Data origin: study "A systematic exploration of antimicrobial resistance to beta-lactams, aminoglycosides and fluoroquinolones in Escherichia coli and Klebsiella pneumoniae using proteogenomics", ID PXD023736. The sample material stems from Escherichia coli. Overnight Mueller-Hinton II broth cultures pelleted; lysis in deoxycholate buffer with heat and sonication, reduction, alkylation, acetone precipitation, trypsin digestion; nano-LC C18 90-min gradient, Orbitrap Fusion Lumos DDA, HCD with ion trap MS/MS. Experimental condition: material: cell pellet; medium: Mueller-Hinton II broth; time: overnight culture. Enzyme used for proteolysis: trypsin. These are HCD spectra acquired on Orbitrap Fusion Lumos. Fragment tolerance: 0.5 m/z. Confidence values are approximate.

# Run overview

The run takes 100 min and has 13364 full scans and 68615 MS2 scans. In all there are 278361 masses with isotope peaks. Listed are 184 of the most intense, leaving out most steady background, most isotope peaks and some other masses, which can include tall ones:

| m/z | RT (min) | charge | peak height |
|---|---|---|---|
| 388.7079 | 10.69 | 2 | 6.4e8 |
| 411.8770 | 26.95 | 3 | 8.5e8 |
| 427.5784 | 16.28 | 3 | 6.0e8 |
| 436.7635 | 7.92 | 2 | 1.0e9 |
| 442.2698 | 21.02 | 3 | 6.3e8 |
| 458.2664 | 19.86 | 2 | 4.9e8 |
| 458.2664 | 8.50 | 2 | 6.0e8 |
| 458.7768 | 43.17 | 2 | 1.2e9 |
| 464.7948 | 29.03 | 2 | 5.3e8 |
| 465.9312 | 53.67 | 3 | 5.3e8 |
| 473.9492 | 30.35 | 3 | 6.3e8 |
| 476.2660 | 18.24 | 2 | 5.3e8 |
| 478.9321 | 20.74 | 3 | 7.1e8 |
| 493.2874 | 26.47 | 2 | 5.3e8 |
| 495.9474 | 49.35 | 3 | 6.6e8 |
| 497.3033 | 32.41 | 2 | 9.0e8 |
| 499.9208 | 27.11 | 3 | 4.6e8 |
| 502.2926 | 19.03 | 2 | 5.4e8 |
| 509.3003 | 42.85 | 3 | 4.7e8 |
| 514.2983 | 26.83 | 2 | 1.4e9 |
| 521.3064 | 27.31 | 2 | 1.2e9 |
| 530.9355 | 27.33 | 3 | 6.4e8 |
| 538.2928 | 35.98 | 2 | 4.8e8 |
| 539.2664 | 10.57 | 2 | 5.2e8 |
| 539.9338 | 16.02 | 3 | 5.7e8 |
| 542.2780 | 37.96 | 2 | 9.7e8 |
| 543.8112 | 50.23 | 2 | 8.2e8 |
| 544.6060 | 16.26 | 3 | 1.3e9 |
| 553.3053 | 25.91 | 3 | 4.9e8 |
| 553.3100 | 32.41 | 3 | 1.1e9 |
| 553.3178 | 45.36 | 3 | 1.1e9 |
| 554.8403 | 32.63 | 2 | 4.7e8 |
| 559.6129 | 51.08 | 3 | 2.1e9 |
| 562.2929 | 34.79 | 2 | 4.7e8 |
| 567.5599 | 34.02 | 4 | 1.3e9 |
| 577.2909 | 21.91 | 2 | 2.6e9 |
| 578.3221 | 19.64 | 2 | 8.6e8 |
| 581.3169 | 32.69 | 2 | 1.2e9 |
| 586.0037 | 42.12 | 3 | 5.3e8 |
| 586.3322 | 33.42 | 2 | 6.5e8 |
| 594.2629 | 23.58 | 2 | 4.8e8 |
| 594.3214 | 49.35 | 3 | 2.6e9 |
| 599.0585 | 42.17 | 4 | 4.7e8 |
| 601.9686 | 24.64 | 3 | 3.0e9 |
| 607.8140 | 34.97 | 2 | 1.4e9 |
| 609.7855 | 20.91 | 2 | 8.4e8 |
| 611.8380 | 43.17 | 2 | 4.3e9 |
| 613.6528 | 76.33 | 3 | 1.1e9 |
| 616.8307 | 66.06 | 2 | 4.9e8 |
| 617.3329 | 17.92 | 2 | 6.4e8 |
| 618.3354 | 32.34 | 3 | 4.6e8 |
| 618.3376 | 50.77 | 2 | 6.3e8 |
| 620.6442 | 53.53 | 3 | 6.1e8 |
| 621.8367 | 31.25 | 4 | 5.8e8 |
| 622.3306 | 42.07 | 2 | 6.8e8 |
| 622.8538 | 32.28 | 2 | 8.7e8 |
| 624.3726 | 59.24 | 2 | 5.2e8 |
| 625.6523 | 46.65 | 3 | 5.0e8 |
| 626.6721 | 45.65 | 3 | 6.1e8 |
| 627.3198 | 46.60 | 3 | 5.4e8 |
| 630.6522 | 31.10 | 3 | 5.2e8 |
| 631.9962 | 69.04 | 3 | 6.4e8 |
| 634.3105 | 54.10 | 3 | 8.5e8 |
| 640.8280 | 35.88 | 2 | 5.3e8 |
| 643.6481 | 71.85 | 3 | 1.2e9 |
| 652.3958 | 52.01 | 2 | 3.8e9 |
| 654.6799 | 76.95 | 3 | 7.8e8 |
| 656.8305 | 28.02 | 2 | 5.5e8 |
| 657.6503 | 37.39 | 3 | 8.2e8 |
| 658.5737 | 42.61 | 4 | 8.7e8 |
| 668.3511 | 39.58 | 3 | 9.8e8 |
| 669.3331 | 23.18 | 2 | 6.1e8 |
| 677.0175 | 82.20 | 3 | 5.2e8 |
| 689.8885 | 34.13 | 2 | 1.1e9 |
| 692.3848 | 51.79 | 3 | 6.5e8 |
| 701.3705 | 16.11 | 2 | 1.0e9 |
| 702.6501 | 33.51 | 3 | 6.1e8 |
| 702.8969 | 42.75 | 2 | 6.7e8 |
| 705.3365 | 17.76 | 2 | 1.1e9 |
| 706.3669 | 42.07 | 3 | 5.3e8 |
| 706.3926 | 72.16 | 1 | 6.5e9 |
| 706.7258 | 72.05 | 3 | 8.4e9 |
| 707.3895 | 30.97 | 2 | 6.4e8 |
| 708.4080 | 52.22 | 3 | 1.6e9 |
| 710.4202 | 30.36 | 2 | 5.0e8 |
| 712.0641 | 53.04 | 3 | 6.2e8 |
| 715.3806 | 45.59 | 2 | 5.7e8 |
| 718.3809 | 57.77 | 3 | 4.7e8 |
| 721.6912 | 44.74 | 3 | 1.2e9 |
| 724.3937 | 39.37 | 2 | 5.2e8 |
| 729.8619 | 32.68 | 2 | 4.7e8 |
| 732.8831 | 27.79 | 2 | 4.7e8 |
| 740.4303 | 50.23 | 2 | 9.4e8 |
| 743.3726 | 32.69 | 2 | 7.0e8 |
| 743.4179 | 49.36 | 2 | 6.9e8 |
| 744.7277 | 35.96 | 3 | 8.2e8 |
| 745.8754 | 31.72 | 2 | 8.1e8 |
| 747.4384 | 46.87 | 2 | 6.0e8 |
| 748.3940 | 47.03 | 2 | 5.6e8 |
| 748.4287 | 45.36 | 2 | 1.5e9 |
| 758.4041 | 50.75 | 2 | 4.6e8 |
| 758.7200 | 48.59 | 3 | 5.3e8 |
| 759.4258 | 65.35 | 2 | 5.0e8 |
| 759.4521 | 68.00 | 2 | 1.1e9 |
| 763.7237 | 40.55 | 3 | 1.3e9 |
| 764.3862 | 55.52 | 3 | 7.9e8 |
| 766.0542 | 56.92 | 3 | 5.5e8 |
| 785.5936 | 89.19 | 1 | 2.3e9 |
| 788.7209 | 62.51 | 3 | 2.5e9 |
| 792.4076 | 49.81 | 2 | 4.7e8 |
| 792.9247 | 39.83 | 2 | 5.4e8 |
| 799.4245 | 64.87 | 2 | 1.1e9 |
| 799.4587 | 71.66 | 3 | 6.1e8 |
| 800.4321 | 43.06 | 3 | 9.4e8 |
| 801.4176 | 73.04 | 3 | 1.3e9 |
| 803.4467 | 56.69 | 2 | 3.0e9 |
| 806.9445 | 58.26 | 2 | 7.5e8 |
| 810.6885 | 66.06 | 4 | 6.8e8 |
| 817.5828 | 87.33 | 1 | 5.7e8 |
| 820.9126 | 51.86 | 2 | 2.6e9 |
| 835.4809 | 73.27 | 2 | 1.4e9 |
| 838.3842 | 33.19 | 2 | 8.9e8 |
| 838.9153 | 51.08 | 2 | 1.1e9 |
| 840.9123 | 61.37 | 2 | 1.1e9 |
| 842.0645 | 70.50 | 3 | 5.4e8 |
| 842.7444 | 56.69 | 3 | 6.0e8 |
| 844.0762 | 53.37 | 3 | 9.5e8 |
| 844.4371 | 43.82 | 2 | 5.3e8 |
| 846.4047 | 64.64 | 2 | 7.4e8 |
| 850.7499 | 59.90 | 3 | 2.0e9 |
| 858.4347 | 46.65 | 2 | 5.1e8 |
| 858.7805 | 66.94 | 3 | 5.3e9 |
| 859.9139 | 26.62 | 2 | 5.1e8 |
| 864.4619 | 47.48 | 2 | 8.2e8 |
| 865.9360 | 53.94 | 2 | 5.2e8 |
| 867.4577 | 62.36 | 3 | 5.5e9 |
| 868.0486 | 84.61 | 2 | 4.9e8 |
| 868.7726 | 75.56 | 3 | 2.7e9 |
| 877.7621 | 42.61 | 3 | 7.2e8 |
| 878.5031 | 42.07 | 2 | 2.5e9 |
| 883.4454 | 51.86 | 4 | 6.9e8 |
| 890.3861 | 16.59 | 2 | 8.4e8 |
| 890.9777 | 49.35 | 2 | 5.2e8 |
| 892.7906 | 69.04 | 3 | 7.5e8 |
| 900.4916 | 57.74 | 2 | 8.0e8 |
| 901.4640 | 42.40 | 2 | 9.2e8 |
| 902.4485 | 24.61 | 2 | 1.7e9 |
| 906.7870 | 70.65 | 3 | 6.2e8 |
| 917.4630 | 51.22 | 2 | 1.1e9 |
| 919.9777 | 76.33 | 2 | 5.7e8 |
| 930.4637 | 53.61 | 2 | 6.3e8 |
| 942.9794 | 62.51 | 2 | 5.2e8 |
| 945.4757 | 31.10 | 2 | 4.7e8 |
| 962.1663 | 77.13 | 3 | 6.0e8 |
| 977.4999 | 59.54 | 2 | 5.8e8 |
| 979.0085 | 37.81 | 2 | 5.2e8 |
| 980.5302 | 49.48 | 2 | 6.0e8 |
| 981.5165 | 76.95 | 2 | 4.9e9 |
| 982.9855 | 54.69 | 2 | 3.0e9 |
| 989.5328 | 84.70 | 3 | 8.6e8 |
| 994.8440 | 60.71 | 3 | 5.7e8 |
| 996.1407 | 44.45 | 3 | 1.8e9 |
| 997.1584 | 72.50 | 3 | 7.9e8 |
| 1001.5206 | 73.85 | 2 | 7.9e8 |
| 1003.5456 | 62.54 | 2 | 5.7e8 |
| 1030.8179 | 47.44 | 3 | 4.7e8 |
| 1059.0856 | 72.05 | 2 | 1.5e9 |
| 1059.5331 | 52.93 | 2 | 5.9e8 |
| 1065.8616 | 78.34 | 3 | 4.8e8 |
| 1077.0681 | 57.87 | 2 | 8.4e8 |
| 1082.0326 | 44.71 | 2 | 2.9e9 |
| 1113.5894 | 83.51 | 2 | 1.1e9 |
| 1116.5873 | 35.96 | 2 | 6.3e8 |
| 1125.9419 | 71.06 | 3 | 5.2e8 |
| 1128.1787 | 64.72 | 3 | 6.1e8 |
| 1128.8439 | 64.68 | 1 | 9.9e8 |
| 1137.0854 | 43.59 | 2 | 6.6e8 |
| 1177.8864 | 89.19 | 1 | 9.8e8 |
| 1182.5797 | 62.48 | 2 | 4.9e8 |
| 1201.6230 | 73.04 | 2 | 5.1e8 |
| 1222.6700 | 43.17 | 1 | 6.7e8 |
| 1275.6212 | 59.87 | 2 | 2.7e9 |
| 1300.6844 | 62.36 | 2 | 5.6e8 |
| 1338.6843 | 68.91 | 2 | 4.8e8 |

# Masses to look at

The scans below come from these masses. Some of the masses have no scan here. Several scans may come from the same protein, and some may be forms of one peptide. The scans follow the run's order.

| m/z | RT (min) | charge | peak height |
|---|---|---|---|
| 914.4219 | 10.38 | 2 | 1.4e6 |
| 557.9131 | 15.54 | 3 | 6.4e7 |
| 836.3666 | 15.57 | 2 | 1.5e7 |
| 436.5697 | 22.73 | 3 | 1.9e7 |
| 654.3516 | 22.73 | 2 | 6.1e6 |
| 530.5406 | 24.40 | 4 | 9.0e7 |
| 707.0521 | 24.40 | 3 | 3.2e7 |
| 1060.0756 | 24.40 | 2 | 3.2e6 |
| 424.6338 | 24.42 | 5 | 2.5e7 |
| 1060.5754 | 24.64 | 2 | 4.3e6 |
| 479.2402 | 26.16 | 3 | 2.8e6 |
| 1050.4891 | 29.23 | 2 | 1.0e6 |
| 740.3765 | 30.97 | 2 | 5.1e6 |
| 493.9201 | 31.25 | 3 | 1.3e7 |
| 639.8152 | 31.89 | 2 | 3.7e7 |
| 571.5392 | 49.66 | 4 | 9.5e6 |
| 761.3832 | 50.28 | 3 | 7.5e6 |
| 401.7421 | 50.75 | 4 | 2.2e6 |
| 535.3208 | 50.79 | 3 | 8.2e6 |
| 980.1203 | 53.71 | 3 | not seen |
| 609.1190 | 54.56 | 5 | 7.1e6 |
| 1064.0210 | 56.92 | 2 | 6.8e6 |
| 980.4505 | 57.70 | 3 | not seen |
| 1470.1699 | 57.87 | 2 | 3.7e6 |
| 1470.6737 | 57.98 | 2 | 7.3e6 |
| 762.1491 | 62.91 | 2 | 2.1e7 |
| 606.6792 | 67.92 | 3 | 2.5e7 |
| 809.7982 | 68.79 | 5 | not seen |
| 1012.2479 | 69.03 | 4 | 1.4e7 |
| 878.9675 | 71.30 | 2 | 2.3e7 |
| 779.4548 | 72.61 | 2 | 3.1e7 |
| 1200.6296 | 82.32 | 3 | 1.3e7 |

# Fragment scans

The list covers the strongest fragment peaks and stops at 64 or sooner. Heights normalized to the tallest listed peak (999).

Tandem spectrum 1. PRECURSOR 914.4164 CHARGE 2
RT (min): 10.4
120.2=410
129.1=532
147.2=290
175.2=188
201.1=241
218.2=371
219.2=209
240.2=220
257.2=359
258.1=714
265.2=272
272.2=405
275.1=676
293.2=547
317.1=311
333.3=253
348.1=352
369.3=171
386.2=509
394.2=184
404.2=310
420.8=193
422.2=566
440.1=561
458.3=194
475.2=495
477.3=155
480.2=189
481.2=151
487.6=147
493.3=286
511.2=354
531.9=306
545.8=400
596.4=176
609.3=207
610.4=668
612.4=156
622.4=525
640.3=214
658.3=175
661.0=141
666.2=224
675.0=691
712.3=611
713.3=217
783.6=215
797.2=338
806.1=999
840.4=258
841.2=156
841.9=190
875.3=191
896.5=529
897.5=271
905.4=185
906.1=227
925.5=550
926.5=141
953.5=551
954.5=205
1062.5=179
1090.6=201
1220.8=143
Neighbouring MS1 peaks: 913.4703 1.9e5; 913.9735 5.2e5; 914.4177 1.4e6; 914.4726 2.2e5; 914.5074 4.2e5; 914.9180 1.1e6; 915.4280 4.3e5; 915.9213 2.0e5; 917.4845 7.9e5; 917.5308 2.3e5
Marked peaks: 120.2 = imm F; 129.1 = a1 or y1-H2O; 147.2 = y1; 201.1 = y2-NH3; 218.2 = y2; 272.2 = b2; 333.3 = y3; 420.8 = b7(2+); 477.3 = b8(2+); 480.2 = y4; 493.3 = b4-NH3; 545.8 = b9(2+); 609.3 = y5; 610.4 = b10(2+); 675.0 = b11(2+); 712.3 = b6; 713.3 = b6 iso1; 806.1 = b13(2+); 840.4 = b7; 841.2 = b7 iso1; 875.3 = y7; 905.4 = parent-H2O(2+); 953.5 = b8; 954.5 = b8 iso1; 1062.5 = a9; 1090.6 = b9
Suggested sequence: RDHTSDQLHEEFDAK [0.99]

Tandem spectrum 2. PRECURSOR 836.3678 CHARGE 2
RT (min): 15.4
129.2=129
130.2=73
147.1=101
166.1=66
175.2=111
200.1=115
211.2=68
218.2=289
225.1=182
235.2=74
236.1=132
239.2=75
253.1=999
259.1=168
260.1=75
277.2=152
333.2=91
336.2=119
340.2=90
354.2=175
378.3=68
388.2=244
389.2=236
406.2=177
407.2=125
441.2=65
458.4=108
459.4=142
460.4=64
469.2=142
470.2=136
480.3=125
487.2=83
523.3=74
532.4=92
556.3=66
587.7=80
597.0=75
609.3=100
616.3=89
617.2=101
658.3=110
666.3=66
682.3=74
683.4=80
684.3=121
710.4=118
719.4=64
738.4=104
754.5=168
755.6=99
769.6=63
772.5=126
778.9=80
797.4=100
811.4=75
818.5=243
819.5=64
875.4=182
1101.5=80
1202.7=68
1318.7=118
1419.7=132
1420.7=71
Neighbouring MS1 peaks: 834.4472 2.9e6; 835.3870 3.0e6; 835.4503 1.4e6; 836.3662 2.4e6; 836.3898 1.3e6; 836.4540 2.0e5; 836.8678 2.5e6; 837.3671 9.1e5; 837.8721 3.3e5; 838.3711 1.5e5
Relative to scan 1, the neutral mass is about 156.10 Da lighter. Shared peaks include scan 1's y1, y2, y3, y4, y5 and y7. Moved by the same mass, divided by the ion's charge: that scan's b6 to 556.3 (b5 here), b7 to 684.3 (b6 here), b8 to 797.4 (b7 here), b10(2+) to 532.4 (b9(2+) here), b11(2+) to 597.0 (b10(2+) here).
Marked peaks: 129.2 = y1-H2O; 147.1 = y1; 200.1 = y2-H2O; 218.2 = y2; 225.1 = a2; 235.2 = b2-H2O; 236.1 = b2-NH3; 253.1 = b2; 333.2 = y3; 336.2 = b3-H2O; 354.2 = b3; 441.2 = b4; 480.3 = y4; 532.4 = b9(2+); 556.3 = b5; 597.0 = b10(2+); 609.3 = y5; 616.3 = y10(2+); 666.3 = b6-H2O; 684.3 = b6; 710.4 = y12(2+); 738.4 = y6; 778.9 = y13(2+); 797.4 = b7; 875.4 = y7; 1318.7 = y11; 1419.7 = y12; 1420.7 = y12 iso1
Suggested sequence: DHTSDQLHEEFDAK [0.99]

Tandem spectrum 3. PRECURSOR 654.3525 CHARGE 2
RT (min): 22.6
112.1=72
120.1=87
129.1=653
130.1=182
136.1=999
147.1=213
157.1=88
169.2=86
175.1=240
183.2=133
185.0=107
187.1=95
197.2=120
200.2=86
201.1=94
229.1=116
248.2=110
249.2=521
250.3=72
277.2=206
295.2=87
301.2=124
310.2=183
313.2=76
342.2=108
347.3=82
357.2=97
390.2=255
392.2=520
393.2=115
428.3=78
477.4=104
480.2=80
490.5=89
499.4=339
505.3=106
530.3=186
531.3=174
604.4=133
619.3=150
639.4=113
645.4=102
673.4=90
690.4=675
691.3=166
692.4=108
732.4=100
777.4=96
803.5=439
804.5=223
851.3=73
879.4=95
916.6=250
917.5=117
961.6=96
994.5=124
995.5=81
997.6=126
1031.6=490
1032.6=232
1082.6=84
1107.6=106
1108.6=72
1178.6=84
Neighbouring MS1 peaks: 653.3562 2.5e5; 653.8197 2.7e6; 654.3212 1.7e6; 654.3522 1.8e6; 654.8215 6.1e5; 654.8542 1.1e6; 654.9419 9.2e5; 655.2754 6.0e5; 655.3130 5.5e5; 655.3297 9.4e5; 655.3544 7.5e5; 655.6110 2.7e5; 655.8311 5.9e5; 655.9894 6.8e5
Marked peaks: 157.1 = y1-H2O; 175.1 = y1; 249.2 = a2; 277.2 = b2; 310.2 = y5(2+); 390.2 = y3; 392.2 = b3; 393.2 = b3 iso1; 477.4 = a4; 505.3 = y4 or b4; 619.3 = y5; 645.4 = parent-H2O(2+); 690.4 = y6; 691.3 = y6 iso1; 803.5 = y7; 804.5 = y7 iso1; 916.6 = y8; 917.5 = y8 iso1; 1031.6 = y9; 1032.6 = y9 iso1
Suggested sequence: YLDLIANDKSR [0.99]

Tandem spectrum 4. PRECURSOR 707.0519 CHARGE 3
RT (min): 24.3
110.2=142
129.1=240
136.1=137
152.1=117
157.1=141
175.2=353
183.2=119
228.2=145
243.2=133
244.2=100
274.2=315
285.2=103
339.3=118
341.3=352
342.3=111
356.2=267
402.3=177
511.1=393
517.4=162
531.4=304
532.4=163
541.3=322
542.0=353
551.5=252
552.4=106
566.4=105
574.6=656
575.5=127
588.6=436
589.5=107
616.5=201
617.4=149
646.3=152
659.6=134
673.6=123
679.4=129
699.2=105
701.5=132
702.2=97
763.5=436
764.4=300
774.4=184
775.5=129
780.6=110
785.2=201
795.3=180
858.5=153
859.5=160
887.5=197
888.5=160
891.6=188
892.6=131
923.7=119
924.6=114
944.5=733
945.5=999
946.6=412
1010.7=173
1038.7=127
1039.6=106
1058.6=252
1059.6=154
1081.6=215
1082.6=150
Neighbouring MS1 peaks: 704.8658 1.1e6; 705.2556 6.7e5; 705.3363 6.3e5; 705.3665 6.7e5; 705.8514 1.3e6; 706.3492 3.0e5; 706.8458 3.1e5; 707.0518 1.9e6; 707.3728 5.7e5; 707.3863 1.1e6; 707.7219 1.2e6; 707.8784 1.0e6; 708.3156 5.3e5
Marked peaks: 110.2 = imm H; 157.1 = y1-H2O or a2; 175.2 = y1; 274.2 = y2; 341.3 = b3; 511.1 = b9-H2O(2+); 531.4 = y4; 541.3 = y9(2+); 551.5 = b5; 552.4 = b5 iso1; 588.6 = b10(2+); 646.3 = y5; 673.6 = b12(2+); 763.5 = b7; 774.4 = y6; 785.2 = y13(2+); 795.3 = b14(2+); 887.5 = y7; 891.6 = b8; 892.6 = b8 iso1; 923.7 = b16(2+); 944.5 = y8; 1038.7 = b9; 1039.6 = b9 iso1; 1081.6 = y9; 1082.6 = y9 iso1
Suggested sequence: ALRPLPDKFHGLQDQEVR [0.99]

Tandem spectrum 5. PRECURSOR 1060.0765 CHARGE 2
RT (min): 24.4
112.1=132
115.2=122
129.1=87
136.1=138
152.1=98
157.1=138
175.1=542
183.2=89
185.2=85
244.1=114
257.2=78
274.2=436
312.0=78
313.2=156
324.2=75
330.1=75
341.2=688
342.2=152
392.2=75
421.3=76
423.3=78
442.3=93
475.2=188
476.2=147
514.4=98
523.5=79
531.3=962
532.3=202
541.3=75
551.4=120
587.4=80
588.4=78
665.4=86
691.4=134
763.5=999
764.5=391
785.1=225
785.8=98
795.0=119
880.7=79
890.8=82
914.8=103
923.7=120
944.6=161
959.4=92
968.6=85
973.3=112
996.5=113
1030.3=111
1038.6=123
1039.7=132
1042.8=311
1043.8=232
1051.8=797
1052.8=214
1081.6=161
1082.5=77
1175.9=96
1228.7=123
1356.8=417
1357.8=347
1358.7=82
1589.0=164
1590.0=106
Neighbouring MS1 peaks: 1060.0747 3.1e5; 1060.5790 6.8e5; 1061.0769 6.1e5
Same neutral mass as scan 4, at another charge and at about the same time. The peaks in common include that scan's b16(2+), y1, y2, y4, y8, y9, y9(2+) and y13(2+).
Marked peaks: 157.1 = a2 or y1-H2O; 175.1 = y1; 185.2 = b2; 257.2 = y2-NH3; 274.2 = y2; 313.2 = a3; 324.2 = b3-NH3; 341.2 = b3; 421.3 = b4-NH3; 514.4 = y4-NH3; 523.5 = a5; 531.3 = y4; 532.3 = y4 iso1; 541.3 = y9(2+); 551.4 = b5; 763.5 = b7; 764.5 = b7 iso1; 785.1 = y13(2+); 795.0 = b14(2+); 923.7 = b16(2+); 944.6 = y8; 973.3 = b17(2+); 1038.6 = b9; 1081.6 = y9; 1082.5 = y9 iso1; 1228.7 = y10; 1356.8 = y11; 1357.8 = y11 iso1; 1589.0 = b14; 1590.0 = b14 iso1
Suggested sequence: ALRPLPDKFHGLQDQEVR [0.99]

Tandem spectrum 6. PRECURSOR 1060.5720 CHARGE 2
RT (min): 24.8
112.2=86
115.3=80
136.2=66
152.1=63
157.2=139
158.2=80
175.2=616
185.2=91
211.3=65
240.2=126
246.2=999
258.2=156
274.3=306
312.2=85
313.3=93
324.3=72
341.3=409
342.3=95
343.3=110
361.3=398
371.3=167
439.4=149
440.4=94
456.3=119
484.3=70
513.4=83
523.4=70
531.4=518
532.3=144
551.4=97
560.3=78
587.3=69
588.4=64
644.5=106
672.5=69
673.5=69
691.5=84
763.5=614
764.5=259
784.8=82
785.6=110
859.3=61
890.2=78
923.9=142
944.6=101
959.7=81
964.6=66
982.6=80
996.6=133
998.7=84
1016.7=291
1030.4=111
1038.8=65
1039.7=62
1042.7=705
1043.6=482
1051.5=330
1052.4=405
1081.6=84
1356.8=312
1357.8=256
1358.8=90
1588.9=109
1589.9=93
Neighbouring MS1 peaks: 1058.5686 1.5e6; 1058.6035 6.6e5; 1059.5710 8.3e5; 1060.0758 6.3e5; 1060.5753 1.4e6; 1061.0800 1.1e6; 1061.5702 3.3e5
Marked peaks: 157.2 = a2 or y1-H2O; 175.2 = y1; 185.2 = b2; 274.3 = y2; 313.3 = a3; 324.3 = b3-NH3; 341.3 = b3; 513.4 = y4-H2O; 523.4 = a5; 531.4 = y4; 532.3 = y4 iso1; 551.4 = b5; 763.5 = b7; 764.5 = b7 iso1; 859.3 = b15(2+); 890.2 = y15(2+); 944.6 = y8; 1038.8 = b9; 1051.5 = parent-H2O(2+); 1081.6 = y9; 1356.8 = y11; 1357.8 = y11 iso1; 1588.9 = b14; 1589.9 = b14 iso1
Suggested sequence: ALRPLPDKFHGLQDQEVR isolated at M+1 [0.90]

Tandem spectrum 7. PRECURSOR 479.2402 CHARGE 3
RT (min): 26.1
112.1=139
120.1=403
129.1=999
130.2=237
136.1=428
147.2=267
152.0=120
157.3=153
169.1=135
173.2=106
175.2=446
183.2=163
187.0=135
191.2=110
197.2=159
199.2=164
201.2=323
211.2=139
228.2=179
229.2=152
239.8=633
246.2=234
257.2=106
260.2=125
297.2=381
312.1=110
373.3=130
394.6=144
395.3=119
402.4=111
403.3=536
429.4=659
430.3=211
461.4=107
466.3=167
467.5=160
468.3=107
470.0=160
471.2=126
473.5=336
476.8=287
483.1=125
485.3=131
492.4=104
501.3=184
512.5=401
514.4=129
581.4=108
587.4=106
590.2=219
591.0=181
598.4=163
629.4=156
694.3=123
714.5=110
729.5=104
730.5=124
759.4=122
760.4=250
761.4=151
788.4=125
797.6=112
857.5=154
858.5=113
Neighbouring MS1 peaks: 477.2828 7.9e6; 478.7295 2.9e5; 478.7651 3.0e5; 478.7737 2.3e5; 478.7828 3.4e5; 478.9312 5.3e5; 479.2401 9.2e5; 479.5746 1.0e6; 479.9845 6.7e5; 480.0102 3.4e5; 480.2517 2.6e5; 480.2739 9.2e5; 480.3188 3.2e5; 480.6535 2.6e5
Marked peaks: 120.1 = imm F; 129.1 = b2(2+); 175.2 = y1; 239.8 = y3(2+); 257.2 = b2; 297.2 = y4(2+) or b3-NH3; 403.3 = y6(2+); 466.3 = b5-H2O; 473.5 = parent-H2O(3+); 476.8 = y7(2+); 512.5 = y8(2+); 590.2 = y10(2+)
Suggested sequence: QQGVAFPN[+0.9840]DFRR [0.98]

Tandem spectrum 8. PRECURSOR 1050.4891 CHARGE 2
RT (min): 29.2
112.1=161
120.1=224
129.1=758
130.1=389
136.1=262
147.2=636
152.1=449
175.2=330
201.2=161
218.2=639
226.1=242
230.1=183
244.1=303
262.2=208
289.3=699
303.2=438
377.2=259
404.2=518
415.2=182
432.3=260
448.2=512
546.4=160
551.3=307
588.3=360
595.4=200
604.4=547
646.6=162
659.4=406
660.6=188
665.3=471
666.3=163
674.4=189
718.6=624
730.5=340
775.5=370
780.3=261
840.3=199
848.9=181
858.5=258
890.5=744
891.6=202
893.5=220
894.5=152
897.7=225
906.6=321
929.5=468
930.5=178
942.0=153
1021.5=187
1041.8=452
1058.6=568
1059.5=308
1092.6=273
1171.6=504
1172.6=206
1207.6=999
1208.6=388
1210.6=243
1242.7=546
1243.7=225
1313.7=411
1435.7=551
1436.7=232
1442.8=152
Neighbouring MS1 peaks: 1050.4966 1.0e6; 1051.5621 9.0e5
Marked peaks: 120.1 = imm F; 129.1 = y1-H2O; 136.1 = imm Y; 147.2 = y1; 201.2 = y2-NH3; 218.2 = y2; 289.3 = y3; 404.2 = y4; 448.2 = b3; 551.3 = y5; 604.4 = b10(2+); 665.3 = y6; 666.3 = y6 iso1; 674.4 = b5; 718.6 = b12(2+); 775.5 = b6; 780.3 = y7; 848.9 = b14(2+); 890.5 = b7; 891.6 = b7 iso1; 893.5 = y8; 894.5 = y8 iso1; 906.6 = b15(2+); 942.0 = b16(2+); 1021.5 = b8; 1041.8 = parent-H2O(2+); 1092.6 = b9; 1207.6 = b10; 1208.6 = b10 iso1; 1210.6 = y11; 1435.7 = b12; 1436.7 = b12 iso1
Suggested sequence: KYRPETDMADLDNFDAAK [0.99]

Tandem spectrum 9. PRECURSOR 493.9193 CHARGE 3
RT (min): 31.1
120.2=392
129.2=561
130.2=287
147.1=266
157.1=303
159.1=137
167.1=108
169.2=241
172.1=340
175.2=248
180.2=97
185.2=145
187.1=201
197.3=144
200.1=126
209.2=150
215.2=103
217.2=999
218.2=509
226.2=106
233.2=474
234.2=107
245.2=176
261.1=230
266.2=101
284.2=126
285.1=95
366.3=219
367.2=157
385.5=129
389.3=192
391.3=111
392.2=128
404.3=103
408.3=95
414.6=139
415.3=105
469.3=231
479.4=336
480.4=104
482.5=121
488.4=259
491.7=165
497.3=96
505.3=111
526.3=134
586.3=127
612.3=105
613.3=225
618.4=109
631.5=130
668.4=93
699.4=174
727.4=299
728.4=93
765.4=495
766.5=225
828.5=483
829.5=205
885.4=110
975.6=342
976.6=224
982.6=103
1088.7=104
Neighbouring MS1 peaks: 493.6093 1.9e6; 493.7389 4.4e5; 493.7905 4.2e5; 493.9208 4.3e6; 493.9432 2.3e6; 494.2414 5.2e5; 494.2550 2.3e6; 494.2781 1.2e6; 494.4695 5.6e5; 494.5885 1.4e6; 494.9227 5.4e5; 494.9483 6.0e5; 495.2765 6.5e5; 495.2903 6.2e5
Marked peaks: 120.2 = imm F; 157.1 = y1-H2O; 175.2 = y1; 217.2 = a2; 245.2 = b2; 389.3 = y3; 392.2 = b3; 479.4 = y8-H2O(2+); 505.3 = b4; 526.3 = y4; 613.3 = y5; 618.4 = y10(2+); 727.4 = y6; 728.4 = y6 iso1; 828.5 = y7; 829.5 = y7 iso1; 975.6 = y8; 976.6 = y8 iso1; 1088.7 = y9
Suggested sequence: MIM[+15.9949]LFTNSHTIR [0.75] / M[+15.9949]IMLFTNSHTIR [0.20]
The doubt is over which residue is modified.

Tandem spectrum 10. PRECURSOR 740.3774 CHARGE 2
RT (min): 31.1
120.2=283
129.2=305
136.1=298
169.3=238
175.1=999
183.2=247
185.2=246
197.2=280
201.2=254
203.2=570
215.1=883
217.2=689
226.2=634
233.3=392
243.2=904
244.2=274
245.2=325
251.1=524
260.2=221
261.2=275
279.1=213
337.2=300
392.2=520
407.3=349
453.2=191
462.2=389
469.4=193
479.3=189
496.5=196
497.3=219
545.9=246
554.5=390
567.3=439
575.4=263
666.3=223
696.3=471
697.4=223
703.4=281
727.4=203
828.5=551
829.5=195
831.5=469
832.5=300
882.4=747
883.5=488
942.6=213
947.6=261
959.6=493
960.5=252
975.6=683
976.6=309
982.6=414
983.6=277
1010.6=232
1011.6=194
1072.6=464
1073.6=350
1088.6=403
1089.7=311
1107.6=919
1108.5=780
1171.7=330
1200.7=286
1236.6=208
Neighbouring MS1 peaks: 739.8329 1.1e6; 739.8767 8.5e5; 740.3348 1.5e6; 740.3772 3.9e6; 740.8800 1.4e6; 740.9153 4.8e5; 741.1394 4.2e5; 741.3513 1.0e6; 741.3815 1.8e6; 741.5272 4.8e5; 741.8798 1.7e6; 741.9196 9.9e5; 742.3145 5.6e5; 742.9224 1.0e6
Marked peaks: 175.1 = y1; 233.3 = a2; 243.2 = b2-H2O; 261.2 = b2; 392.2 = b3; 479.3 = y8-H2O(2+); 727.4 = y6; 828.5 = y7; 829.5 = y7 iso1; 975.6 = y8; 976.6 = y8 iso1; 1088.6 = y9; 1089.7 = y9 iso1
Suggested sequence: M[+15.9949]IMLFTNSHTIR [0.60] / MIM[+15.9949]LFTNSHTIR [0.35]
The doubt is over which residue is modified.

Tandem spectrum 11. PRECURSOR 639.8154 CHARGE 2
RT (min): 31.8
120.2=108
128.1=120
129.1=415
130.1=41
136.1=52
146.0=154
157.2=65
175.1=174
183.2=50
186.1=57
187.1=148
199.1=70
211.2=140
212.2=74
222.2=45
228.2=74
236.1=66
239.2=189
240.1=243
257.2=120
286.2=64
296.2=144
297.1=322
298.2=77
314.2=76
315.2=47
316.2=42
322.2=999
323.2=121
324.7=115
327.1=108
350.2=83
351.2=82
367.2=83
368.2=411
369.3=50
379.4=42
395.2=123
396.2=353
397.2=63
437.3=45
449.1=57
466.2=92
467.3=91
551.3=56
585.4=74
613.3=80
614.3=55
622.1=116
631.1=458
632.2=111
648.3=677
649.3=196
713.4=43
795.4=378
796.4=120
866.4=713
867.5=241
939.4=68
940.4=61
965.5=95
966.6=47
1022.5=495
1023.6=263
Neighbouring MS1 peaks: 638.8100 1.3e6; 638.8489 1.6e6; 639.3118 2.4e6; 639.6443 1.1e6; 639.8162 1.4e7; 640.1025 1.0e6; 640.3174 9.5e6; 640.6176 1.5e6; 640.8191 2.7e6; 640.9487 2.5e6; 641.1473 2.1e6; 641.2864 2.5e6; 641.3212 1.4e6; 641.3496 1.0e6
Compared with scan 7, this peptide measures about 157.08 Da lighter. Recurring here: that scan's b2 and y1. Shifted by that mass, divided by the ion's charge: that scan's y6(2+) to 324.7 (y5(2+) here).
Marked peaks: 120.2 = imm F; 157.2 = y1-H2O; 175.1 = y1; 239.2 = b2-H2O; 240.1 = b2-NH3; 257.2 = b2; 286.2 = a3; 296.2 = b3-H2O; 297.1 = b3-NH3; 314.2 = b3; 322.2 = y2; 324.7 = y5(2+); 395.2 = b4-H2O; 396.2 = b4-NH3; 397.2 = b4-NH3 iso1; 437.3 = y3; 466.2 = b5-H2O; 551.3 = y4; 613.3 = b6-H2O; 631.1 = parent-H2O(2+); 648.3 = y5; 649.3 = y5 iso1; 795.4 = y6; 796.4 = y6 iso1; 866.4 = y7; 867.5 = y7 iso1; 939.4 = b9-H2O; 965.5 = y8; 966.6 = y8 iso1; 1022.5 = y9; 1023.6 = y9 iso1
Suggested sequence: QQGVAFPNDFR [0.99]

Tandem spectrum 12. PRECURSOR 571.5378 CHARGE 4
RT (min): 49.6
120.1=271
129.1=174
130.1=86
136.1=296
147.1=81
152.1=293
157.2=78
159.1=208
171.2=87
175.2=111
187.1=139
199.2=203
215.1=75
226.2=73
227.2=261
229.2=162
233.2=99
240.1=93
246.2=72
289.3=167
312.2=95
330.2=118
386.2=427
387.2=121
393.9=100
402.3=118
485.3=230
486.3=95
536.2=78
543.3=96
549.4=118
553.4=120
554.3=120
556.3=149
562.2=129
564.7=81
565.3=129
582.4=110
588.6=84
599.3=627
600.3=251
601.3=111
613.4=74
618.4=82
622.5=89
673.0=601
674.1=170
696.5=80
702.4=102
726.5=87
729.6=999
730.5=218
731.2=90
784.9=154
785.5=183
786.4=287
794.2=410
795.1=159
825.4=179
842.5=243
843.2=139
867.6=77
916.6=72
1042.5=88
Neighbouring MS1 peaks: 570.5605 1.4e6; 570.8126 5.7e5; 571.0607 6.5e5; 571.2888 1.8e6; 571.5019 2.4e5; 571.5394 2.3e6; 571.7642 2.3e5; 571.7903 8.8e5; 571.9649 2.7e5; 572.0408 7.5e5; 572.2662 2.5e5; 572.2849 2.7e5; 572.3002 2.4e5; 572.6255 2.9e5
Marked peaks: 120.1 = imm F; 129.1 = a1; 136.1 = b2(2+); 157.2 = y1-H2O; 175.2 = y1; 215.1 = y2-NH3; 289.3 = y3; 386.2 = b3; 387.2 = b3 iso1; 402.3 = y4; 485.3 = b4; 486.3 = b4 iso1; 549.4 = y5; 599.3 = b5; 600.3 = b5 iso1; 613.4 = y10-H2O(2+); 622.5 = y10(2+); 673.0 = y11(2+); 729.6 = y12(2+) or b12(2+); 784.9 = b13-H2O(2+) or y13-H2O(2+); 794.2 = y13(2+) or b13(2+); 825.4 = b7 or y7; 842.5 = y14(2+); 867.6 = b14(2+)
Suggested sequence: RNDVNPEITDRFEFFIGGR isolated at M+1 [0.90]

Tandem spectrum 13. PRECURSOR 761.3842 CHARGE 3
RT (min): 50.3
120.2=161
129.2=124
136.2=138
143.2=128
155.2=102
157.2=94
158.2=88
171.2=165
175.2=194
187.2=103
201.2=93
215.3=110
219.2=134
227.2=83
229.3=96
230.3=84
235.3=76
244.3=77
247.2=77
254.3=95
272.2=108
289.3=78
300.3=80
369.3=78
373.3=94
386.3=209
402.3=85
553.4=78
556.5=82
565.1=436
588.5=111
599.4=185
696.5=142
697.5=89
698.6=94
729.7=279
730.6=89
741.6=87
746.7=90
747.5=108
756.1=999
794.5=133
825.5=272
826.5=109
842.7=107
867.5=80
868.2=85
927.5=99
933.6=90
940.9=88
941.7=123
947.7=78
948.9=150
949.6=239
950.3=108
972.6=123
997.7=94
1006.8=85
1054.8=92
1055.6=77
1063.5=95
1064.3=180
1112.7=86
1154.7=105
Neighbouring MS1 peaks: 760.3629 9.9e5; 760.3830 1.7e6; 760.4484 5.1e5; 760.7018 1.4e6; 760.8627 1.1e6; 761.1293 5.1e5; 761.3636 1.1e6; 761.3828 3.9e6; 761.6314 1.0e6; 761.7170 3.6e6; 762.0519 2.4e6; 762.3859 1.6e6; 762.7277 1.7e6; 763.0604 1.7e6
Marked peaks: 120.2 = imm F; 129.2 = a1; 136.2 = b2(2+); 157.2 = y1-H2O; 175.2 = y1; 254.3 = b2-NH3; 272.2 = y3-NH3; 289.3 = y3; 300.3 = b5(2+); 369.3 = b3-NH3; 386.3 = b3; 402.3 = y4; 565.1 = y9(2+); 599.4 = b5; 696.5 = y6; 729.7 = y12(2+) or b12(2+); 825.5 = y7 or b7; 842.7 = y14(2+); 867.5 = b14(2+); 972.6 = y8; 997.7 = b16(2+) or y17-H2O(2+); 1006.8 = y17(2+); 1054.8 = b18(2+) or y18-H2O(2+); 1063.5 = y18(2+); 1154.7 = b10
Suggested sequence: RNDVNPEITDRFEFFIGGR [0.99]

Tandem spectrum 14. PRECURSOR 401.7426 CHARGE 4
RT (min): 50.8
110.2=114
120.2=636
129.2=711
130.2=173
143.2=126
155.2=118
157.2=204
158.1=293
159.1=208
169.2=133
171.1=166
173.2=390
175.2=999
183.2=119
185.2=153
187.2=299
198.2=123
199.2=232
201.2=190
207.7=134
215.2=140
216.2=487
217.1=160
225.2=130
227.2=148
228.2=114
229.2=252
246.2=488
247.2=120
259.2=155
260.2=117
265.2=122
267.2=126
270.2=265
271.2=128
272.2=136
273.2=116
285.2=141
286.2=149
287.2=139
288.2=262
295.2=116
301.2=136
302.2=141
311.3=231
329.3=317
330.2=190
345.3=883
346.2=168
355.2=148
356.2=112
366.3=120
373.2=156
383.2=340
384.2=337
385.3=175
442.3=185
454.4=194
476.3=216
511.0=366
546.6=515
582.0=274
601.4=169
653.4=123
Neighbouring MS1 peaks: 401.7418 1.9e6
Marked peaks: 120.2 = imm F; 157.2 = y1-H2O; 158.1 = y1-NH3; 173.2 = y3(2+); 175.2 = y1; 198.2 = b2-H2O; 216.2 = b2; 229.2 = y2-NH3; 246.2 = y2; 301.2 = a3; 311.3 = b3-H2O; 329.3 = b3; 345.3 = y3; 442.3 = b4; 454.4 = y7(2+); 476.3 = y4; 511.0 = y8(2+); 546.6 = y9(2+); 582.0 = y10(2+)
Suggested sequence: SKILAAIRQFMVAR [0.99]

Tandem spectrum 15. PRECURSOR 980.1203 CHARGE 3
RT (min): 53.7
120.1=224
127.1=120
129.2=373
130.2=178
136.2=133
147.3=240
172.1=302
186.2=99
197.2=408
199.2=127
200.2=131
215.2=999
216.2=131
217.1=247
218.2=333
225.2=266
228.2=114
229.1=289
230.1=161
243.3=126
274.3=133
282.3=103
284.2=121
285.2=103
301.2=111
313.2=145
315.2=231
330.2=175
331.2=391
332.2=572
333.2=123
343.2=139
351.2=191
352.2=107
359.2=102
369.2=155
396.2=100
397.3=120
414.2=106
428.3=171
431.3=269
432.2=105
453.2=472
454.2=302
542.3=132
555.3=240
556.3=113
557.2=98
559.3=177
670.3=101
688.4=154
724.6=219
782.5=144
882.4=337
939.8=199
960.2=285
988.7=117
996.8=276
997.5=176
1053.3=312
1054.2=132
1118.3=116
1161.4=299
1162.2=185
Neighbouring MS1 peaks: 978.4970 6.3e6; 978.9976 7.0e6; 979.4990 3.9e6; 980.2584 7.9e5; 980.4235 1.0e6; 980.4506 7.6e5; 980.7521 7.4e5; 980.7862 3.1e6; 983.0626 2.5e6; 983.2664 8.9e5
Marked peaks: 120.1 = imm F; 129.2 = y1-H2O; 147.3 = y1; 200.2 = y2-H2O; 215.2 = a2; 218.2 = y2; 225.2 = b2-H2O; 243.3 = b2; 315.2 = y3-NH3; 332.2 = y3; 396.2 = b4-H2O; 397.3 = b4-NH3; 414.2 = b4; 431.3 = y4; 432.2 = y4 iso1; 453.2 = b5-H2O; 542.3 = y5-NH3; 559.3 = y5; 670.3 = y6-H2O; 688.4 = y6; 724.6 = y12(2+); 882.4 = y15(2+); 939.8 = y16(2+); 988.7 = b18(2+); 996.8 = y17(2+); 1053.3 = y18(2+); 1161.4 = y20(2+)
Suggested sequence: EIGNGFSELNDAEDQAERFQEQVNAK [0.99]

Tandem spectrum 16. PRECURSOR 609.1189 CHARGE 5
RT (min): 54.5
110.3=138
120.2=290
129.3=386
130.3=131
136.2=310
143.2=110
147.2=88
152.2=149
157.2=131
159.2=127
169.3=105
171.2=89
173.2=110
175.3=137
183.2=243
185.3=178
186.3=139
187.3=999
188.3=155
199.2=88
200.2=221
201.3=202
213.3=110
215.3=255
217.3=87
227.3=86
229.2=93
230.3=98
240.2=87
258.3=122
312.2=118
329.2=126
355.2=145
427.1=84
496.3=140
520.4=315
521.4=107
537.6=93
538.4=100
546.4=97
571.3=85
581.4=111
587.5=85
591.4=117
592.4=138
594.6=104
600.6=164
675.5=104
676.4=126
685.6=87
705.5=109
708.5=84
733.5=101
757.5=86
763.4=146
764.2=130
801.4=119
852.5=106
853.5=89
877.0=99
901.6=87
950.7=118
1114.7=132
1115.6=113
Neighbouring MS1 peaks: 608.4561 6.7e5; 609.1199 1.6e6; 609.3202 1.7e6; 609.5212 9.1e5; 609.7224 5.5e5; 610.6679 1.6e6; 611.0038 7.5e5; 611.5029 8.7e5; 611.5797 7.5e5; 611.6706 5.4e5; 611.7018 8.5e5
Marked peaks: 110.3 = imm H; 120.2 = imm F; 129.3 = y1-H2O; 136.2 = imm Y; 147.2 = y1; 187.3 = a2; 215.3 = b2; 258.3 = a3 or y2-H2O; 520.4 = y4; 521.4 = y4 iso1; 705.5 = y6; 763.4 = y20(3+); 852.5 = y7; 1114.7 = y9
Suggested sequence: TLAQEVLGTTKVTYGEHVFDFGKPFEK [0.99]

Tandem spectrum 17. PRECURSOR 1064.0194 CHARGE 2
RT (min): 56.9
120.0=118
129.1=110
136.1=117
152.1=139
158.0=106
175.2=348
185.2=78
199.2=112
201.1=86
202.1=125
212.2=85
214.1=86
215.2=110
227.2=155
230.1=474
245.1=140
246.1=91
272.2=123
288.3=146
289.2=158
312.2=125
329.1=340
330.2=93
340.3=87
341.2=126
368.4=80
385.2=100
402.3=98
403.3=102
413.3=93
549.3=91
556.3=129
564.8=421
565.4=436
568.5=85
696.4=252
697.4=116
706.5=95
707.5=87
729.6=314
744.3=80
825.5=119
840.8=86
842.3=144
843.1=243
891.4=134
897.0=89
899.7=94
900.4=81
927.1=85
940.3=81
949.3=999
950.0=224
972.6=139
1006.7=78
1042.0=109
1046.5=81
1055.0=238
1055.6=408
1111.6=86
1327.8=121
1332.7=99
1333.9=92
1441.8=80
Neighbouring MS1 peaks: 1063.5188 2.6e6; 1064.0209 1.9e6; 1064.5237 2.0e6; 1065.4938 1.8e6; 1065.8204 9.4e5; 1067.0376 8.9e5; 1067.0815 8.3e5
Marked peaks: 120.0 = imm F; 175.2 = y1; 202.1 = a2; 212.2 = b2-H2O; 214.1 = y2-H2O; 215.2 = y2-NH3; 230.1 = b2; 272.2 = y3-NH3; 289.2 = y3; 312.2 = b3-NH3; 329.1 = b3; 385.2 = y4-NH3; 402.3 = y4; 549.3 = y5; 564.8 = y9(2+); 696.4 = y6; 697.4 = y6 iso1; 729.6 = y12(2+); 825.5 = y7; 899.7 = y15(2+); 949.3 = y16(2+); 972.6 = y8; 1006.7 = y17(2+); 1111.6 = y9-NH3
Suggested sequence: NDVNPEITDRFEFFIGGR isolated at M+1 [0.98]

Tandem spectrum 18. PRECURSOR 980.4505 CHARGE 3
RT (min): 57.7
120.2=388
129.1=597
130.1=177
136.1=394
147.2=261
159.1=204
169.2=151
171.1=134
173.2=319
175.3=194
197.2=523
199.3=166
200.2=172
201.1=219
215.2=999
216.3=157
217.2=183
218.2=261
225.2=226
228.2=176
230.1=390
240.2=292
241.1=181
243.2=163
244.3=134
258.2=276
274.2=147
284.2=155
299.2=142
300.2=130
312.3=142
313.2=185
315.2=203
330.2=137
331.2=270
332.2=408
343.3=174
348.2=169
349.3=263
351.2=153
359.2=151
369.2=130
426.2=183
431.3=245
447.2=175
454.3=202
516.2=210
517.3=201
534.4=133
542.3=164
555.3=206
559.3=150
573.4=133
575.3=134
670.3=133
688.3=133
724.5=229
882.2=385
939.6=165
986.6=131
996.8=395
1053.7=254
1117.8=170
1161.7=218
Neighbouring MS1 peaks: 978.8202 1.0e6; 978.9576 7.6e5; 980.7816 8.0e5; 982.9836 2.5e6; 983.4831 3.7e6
Relative to scan 15, this peptide measures about 0.99 Da heavier. The peaks in common include scan 15's y4, y5, y6, y12(2+), y15(2+), y16(2+), y17(2+) and y20(2+).
Marked peaks: 120.2 = imm F; 129.1 = y1-H2O; 147.2 = y1; 200.2 = y2-H2O; 201.1 = y2-NH3; 215.2 = a2; 218.2 = y2; 225.2 = b2-H2O; 243.2 = b2; 315.2 = y3-NH3; 332.2 = y3; 431.3 = y4; 454.3 = b5-NH3; 542.3 = y5-NH3; 559.3 = y5; 688.3 = y6; 724.5 = y12(2+); 882.2 = y15(2+); 939.6 = y16(2+); 996.8 = y17(2+); 1053.7 = y18(2+) or b19-H2O(2+); 1161.7 = y20(2+)
Suggested sequence: EIGNGFSELN[+0.9840]DAEDQAERFQEQVNAK [0.55] / EIGNGFSELNDAEDQAERFQ[+0.9840]EQVNAK [0.10] / EIGN[+0.9840]GFSELNDAEDQAERFQEQVNAK [0.10] / EIGNGFSELNDAEDQ[+0.9840]AERFQEQVNAK [0.10]
The doubt is over which residue is modified.

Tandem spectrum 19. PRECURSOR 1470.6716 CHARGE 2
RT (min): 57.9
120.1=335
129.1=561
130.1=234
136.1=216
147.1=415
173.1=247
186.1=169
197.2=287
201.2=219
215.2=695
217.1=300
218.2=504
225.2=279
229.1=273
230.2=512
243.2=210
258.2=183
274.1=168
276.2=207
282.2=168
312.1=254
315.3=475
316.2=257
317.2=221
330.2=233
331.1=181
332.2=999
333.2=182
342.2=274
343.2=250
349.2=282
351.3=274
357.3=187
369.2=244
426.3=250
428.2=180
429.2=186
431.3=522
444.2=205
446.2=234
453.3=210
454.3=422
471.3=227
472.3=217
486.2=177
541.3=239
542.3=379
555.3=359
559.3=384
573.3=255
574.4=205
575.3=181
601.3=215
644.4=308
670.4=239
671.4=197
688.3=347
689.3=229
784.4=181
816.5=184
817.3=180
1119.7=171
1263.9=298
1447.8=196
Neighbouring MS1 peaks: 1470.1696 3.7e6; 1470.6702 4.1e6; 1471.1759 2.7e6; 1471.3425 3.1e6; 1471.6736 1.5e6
Marked peaks: 120.1 = imm F; 129.1 = y1-H2O; 147.1 = y1; 201.2 = y2-NH3; 215.2 = a2; 218.2 = y2; 225.2 = b2-H2O; 243.2 = b2; 282.2 = b3-H2O; 332.2 = y3; 431.3 = y4; 444.2 = a5; 454.3 = b5-H2O; 541.3 = y5-H2O; 542.3 = y5-NH3; 559.3 = y5; 601.3 = b6-H2O; 670.4 = y6-H2O; 688.3 = y6; 816.5 = y7; 1119.7 = y9; 1447.8 = y12
Suggested sequence: EIGN[+0.9840]GFSELNDAEDQAERFQEQVNAK isolated at M+1 [0.45] / EIGNGFSELN[+0.9840]DAEDQAERFQEQVNAK isolated at M+1 [0.40]

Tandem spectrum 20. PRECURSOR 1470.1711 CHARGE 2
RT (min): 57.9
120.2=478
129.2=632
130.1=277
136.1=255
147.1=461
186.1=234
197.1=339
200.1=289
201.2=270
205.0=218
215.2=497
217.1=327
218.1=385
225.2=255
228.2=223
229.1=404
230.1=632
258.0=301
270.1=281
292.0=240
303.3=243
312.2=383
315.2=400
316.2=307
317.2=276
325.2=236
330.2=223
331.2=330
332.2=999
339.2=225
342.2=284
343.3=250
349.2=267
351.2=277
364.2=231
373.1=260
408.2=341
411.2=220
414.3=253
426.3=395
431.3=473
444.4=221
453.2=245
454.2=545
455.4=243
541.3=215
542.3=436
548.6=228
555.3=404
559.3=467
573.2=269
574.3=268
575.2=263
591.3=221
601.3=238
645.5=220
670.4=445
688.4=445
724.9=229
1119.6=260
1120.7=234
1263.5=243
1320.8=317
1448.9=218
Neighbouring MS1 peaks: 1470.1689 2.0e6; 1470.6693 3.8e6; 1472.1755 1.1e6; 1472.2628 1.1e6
Marked peaks: 120.2 = imm F; 129.2 = y1-H2O; 147.1 = y1; 200.1 = y2-H2O; 215.2 = a2; 218.1 = y2; 225.2 = b2-H2O; 315.2 = y3-NH3; 332.2 = y3; 414.3 = b4; 431.3 = y4; 453.2 = b5-H2O; 454.2 = b5-NH3; 541.3 = y5-H2O; 542.3 = y5-NH3; 559.3 = y5; 601.3 = b6-NH3; 688.4 = y6; 1320.8 = y11 or y23(2+); 1448.9 = y12
Suggested sequence: EIGNGFSELNDAEDQAERFQ[+0.9840]EQVNAK [0.50] / EIGNGFSELNDAEDQ[+0.9840]AERFQEQVNAK [0.25]
The doubt is over which residue is modified.

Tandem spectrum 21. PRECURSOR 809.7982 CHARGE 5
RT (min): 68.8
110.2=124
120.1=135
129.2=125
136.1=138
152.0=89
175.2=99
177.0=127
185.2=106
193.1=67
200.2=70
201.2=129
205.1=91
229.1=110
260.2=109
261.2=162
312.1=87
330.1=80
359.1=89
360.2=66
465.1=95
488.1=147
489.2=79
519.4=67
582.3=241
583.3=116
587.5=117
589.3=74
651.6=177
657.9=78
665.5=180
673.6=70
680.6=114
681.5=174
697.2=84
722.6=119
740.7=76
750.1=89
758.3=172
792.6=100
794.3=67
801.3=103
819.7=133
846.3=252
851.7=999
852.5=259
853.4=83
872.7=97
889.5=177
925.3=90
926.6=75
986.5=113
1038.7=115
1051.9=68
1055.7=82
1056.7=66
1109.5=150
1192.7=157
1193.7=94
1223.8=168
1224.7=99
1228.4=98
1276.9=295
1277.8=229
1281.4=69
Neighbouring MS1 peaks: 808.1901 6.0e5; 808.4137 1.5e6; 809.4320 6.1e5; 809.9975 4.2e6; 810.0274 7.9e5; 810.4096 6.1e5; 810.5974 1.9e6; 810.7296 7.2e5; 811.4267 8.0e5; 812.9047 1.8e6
Marked peaks: 110.2 = imm H; 120.1 = imm F; 136.1 = imm Y; 175.2 = y1; 177.0 = a2; 205.1 = b2; 465.1 = b4; 582.3 = y4; 583.3 = y4 iso1; 697.2 = y5; 794.3 = b7; 851.7 = y23(3+); 925.3 = y7; 1038.7 = y8; 1109.5 = y9; 1223.8 = y10; 1224.7 = y10 iso1; 1228.4 = y22(2+); 1276.9 = y23(2+); 1281.4 = b11
Suggested sequence: GFMEVETPMMQVIPGGASARPFITHHNALDLDMYLR [0.90]

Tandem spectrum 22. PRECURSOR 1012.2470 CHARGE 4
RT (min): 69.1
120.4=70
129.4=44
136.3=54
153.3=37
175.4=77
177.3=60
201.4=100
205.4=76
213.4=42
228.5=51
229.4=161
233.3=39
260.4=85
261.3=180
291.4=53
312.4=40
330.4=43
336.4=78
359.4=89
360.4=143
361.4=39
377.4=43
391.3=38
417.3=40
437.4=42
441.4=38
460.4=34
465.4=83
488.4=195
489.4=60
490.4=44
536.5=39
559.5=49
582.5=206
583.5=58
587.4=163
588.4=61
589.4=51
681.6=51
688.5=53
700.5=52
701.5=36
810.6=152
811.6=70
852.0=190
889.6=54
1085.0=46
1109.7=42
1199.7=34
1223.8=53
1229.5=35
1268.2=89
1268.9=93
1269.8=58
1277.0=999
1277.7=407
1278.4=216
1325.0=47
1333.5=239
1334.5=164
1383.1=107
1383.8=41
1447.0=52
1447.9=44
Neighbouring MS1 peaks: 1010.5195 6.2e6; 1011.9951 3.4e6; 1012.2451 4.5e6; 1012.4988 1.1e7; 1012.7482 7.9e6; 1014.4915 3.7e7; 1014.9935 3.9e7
Marked peaks: 120.4 = imm F; 136.3 = imm Y; 175.4 = y1; 177.3 = a2; 205.4 = b2; 336.4 = b3; 465.4 = b4; 536.5 = a5; 582.5 = y4; 583.5 = y4 iso1; 810.6 = y6; 811.6 = y6 iso1; 1109.7 = y9; 1199.7 = y21(2+); 1223.8 = y10; 1277.0 = y23(2+); 1333.5 = y24(2+); 1383.1 = y25(2+); 1447.0 = y26(2+)
Suggested sequence: GFMEVETPMMQVIPGGASARPFITHHNALDLDMYLR isolated at M+1 [0.70] / GFMEVETPMMQVIPGGASARPFITHHN[+0.9840]ALDLDMYLR [0.10]
Either deamidation, or the instrument picked a heavier isotope.

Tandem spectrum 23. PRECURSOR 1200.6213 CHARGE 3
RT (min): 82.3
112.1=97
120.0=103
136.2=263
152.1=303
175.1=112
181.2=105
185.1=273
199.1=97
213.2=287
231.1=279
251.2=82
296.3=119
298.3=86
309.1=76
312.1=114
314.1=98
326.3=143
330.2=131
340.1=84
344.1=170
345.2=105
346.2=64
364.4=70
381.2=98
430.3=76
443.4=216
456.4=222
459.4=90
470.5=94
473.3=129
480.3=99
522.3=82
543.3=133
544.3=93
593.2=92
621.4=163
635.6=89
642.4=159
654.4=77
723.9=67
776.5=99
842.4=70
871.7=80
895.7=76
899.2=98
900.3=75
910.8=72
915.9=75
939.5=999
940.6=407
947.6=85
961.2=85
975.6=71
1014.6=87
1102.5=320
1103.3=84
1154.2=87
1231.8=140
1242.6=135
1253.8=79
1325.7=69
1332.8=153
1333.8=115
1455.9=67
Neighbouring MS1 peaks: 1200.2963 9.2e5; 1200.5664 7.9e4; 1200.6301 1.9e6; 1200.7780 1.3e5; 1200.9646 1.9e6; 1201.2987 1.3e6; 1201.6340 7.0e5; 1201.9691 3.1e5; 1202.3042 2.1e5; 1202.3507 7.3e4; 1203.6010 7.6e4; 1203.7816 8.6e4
Marked peaks: 120.0 = imm F; 136.2 = imm Y; 175.1 = y1; 185.1 = a2; 213.2 = b2; 296.3 = b3-H2O; 314.1 = b3; 443.4 = b4; 456.4 = y4; 470.5 = y9(2+); 543.3 = y5; 642.4 = y6; 723.9 = y13(2+); 842.4 = y8; 939.5 = y9; 940.6 = y9 iso1; 947.6 = b8; 1102.5 = y10; 1103.3 = y10 iso1; 1231.8 = y11; 1242.6 = y22(2+); 1332.8 = y12; 1333.8 = y12 iso1
Suggested sequence: IVTEIFDEVAEAHLIQ[+0.9840]PTFITEYPAEVSPLAR [0.60] / IVTEIFDEVAEAHLIQPTFITEYPAEVSPLAR isolated at M+1 [0.20]
Either deamidation, or the instrument picked a heavier isotope.

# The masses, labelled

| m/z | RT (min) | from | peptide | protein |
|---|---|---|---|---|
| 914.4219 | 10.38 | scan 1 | RDHTSDQLHEEFDAK | lysU |
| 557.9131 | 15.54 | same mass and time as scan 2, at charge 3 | DHTSDQLHEEFDAK | lysU |
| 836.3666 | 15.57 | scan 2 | DHTSDQLHEEFDAK | lysU |
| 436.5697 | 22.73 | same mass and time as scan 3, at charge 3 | YLDLIANDKSR | lysU |
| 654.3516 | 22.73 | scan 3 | YLDLIANDKSR | lysU |
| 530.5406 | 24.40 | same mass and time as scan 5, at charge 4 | ALRPLPDKFHGLQDQEVR | lysU |
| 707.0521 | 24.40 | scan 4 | ALRPLPDKFHGLQDQEVR | lysU |
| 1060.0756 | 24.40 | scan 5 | ALRPLPDKFHGLQDQEVR | lysU |
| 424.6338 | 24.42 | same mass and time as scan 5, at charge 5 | ALRPLPDKFHGLQDQEVR | lysU |
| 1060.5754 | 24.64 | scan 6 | ALRPLPDKFHGLQDQEVR isolated at M+1 | lysU |
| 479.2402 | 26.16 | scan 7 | QQGVAFPN[+0.9840]DFRR | lysU |
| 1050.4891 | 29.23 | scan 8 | KYRPETDMADLDNFDAAK | lysU |
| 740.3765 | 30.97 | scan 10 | M[+15.9949]IMLFTNSHTIR (site uncertain) | lysU |
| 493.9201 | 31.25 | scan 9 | MIM[+15.9949]LFTNSHTIR (site uncertain) | lysU |
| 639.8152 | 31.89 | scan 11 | QQGVAFPNDFR | lysU |
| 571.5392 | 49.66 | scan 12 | RNDVNPEITDRFEFFIGGR isolated at M+1 | lysU (or a close relative) |
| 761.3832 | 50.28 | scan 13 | RNDVNPEITDRFEFFIGGR | lysU (or a close relative) |
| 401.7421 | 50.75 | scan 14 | SKILAAIRQFMVAR | lysU |
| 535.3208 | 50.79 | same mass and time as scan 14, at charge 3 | SKILAAIRQFMVAR | lysU |
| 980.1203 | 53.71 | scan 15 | EIGNGFSELNDAEDQAERFQEQVNAK | lysU |
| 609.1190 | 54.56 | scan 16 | TLAQEVLGTTKVTYGEHVFDFGKPFEK | lysU |
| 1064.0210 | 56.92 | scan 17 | NDVNPEITDRFEFFIGGR isolated at M+1 | lysU (or a close relative) |
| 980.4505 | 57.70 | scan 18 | EIGNGFSELN[+0.9840]DAEDQAERFQEQVNAK (site uncertain) | lysU |
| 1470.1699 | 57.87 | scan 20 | EIGNGFSELNDAEDQAERFQ[+0.9840]EQVNAK (only a guess) | lysU, if the peptide is right |
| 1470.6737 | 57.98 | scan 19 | EIGN[+0.9840]GFSELNDAEDQAERFQEQVNAK isolated at M+1 (uncertain) | lysU |
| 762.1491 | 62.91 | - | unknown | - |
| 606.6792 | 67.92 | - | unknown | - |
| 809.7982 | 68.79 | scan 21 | GFMEVETPMMQVIPGGASARPFITHHNALDLDMYLR | lysU |
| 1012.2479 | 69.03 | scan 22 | GFMEVETPMMQVIPGGASARPFITHHNALDLDMYLR isolated at M+1 (uncertain) | lysU, if the peptide is right |
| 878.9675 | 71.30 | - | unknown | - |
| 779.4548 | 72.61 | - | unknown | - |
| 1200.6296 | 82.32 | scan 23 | IVTEIFDEVAEAHLIQ[+0.9840]PTFITEYPAEVSPLAR (uncertain) | lysU |

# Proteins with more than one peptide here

- Scans 1, 2, 3, 4, 5, 6, 7, 8, 9, 10, 11, 12, 13, 14, 15, 16, 17, 18, 19, 21 and 23: 15 peptides of Lysine--tRNA ligase, heat inducible (lysU, P0A8N6). These scans cover residues 31-56, 149-166, 171-181, 188-237, 300-326, 335-352, 371-447 and 482-493 of its 505 residues. 2 of the peptides could also come from a close relative. Scans 20 and 22 may belong here too.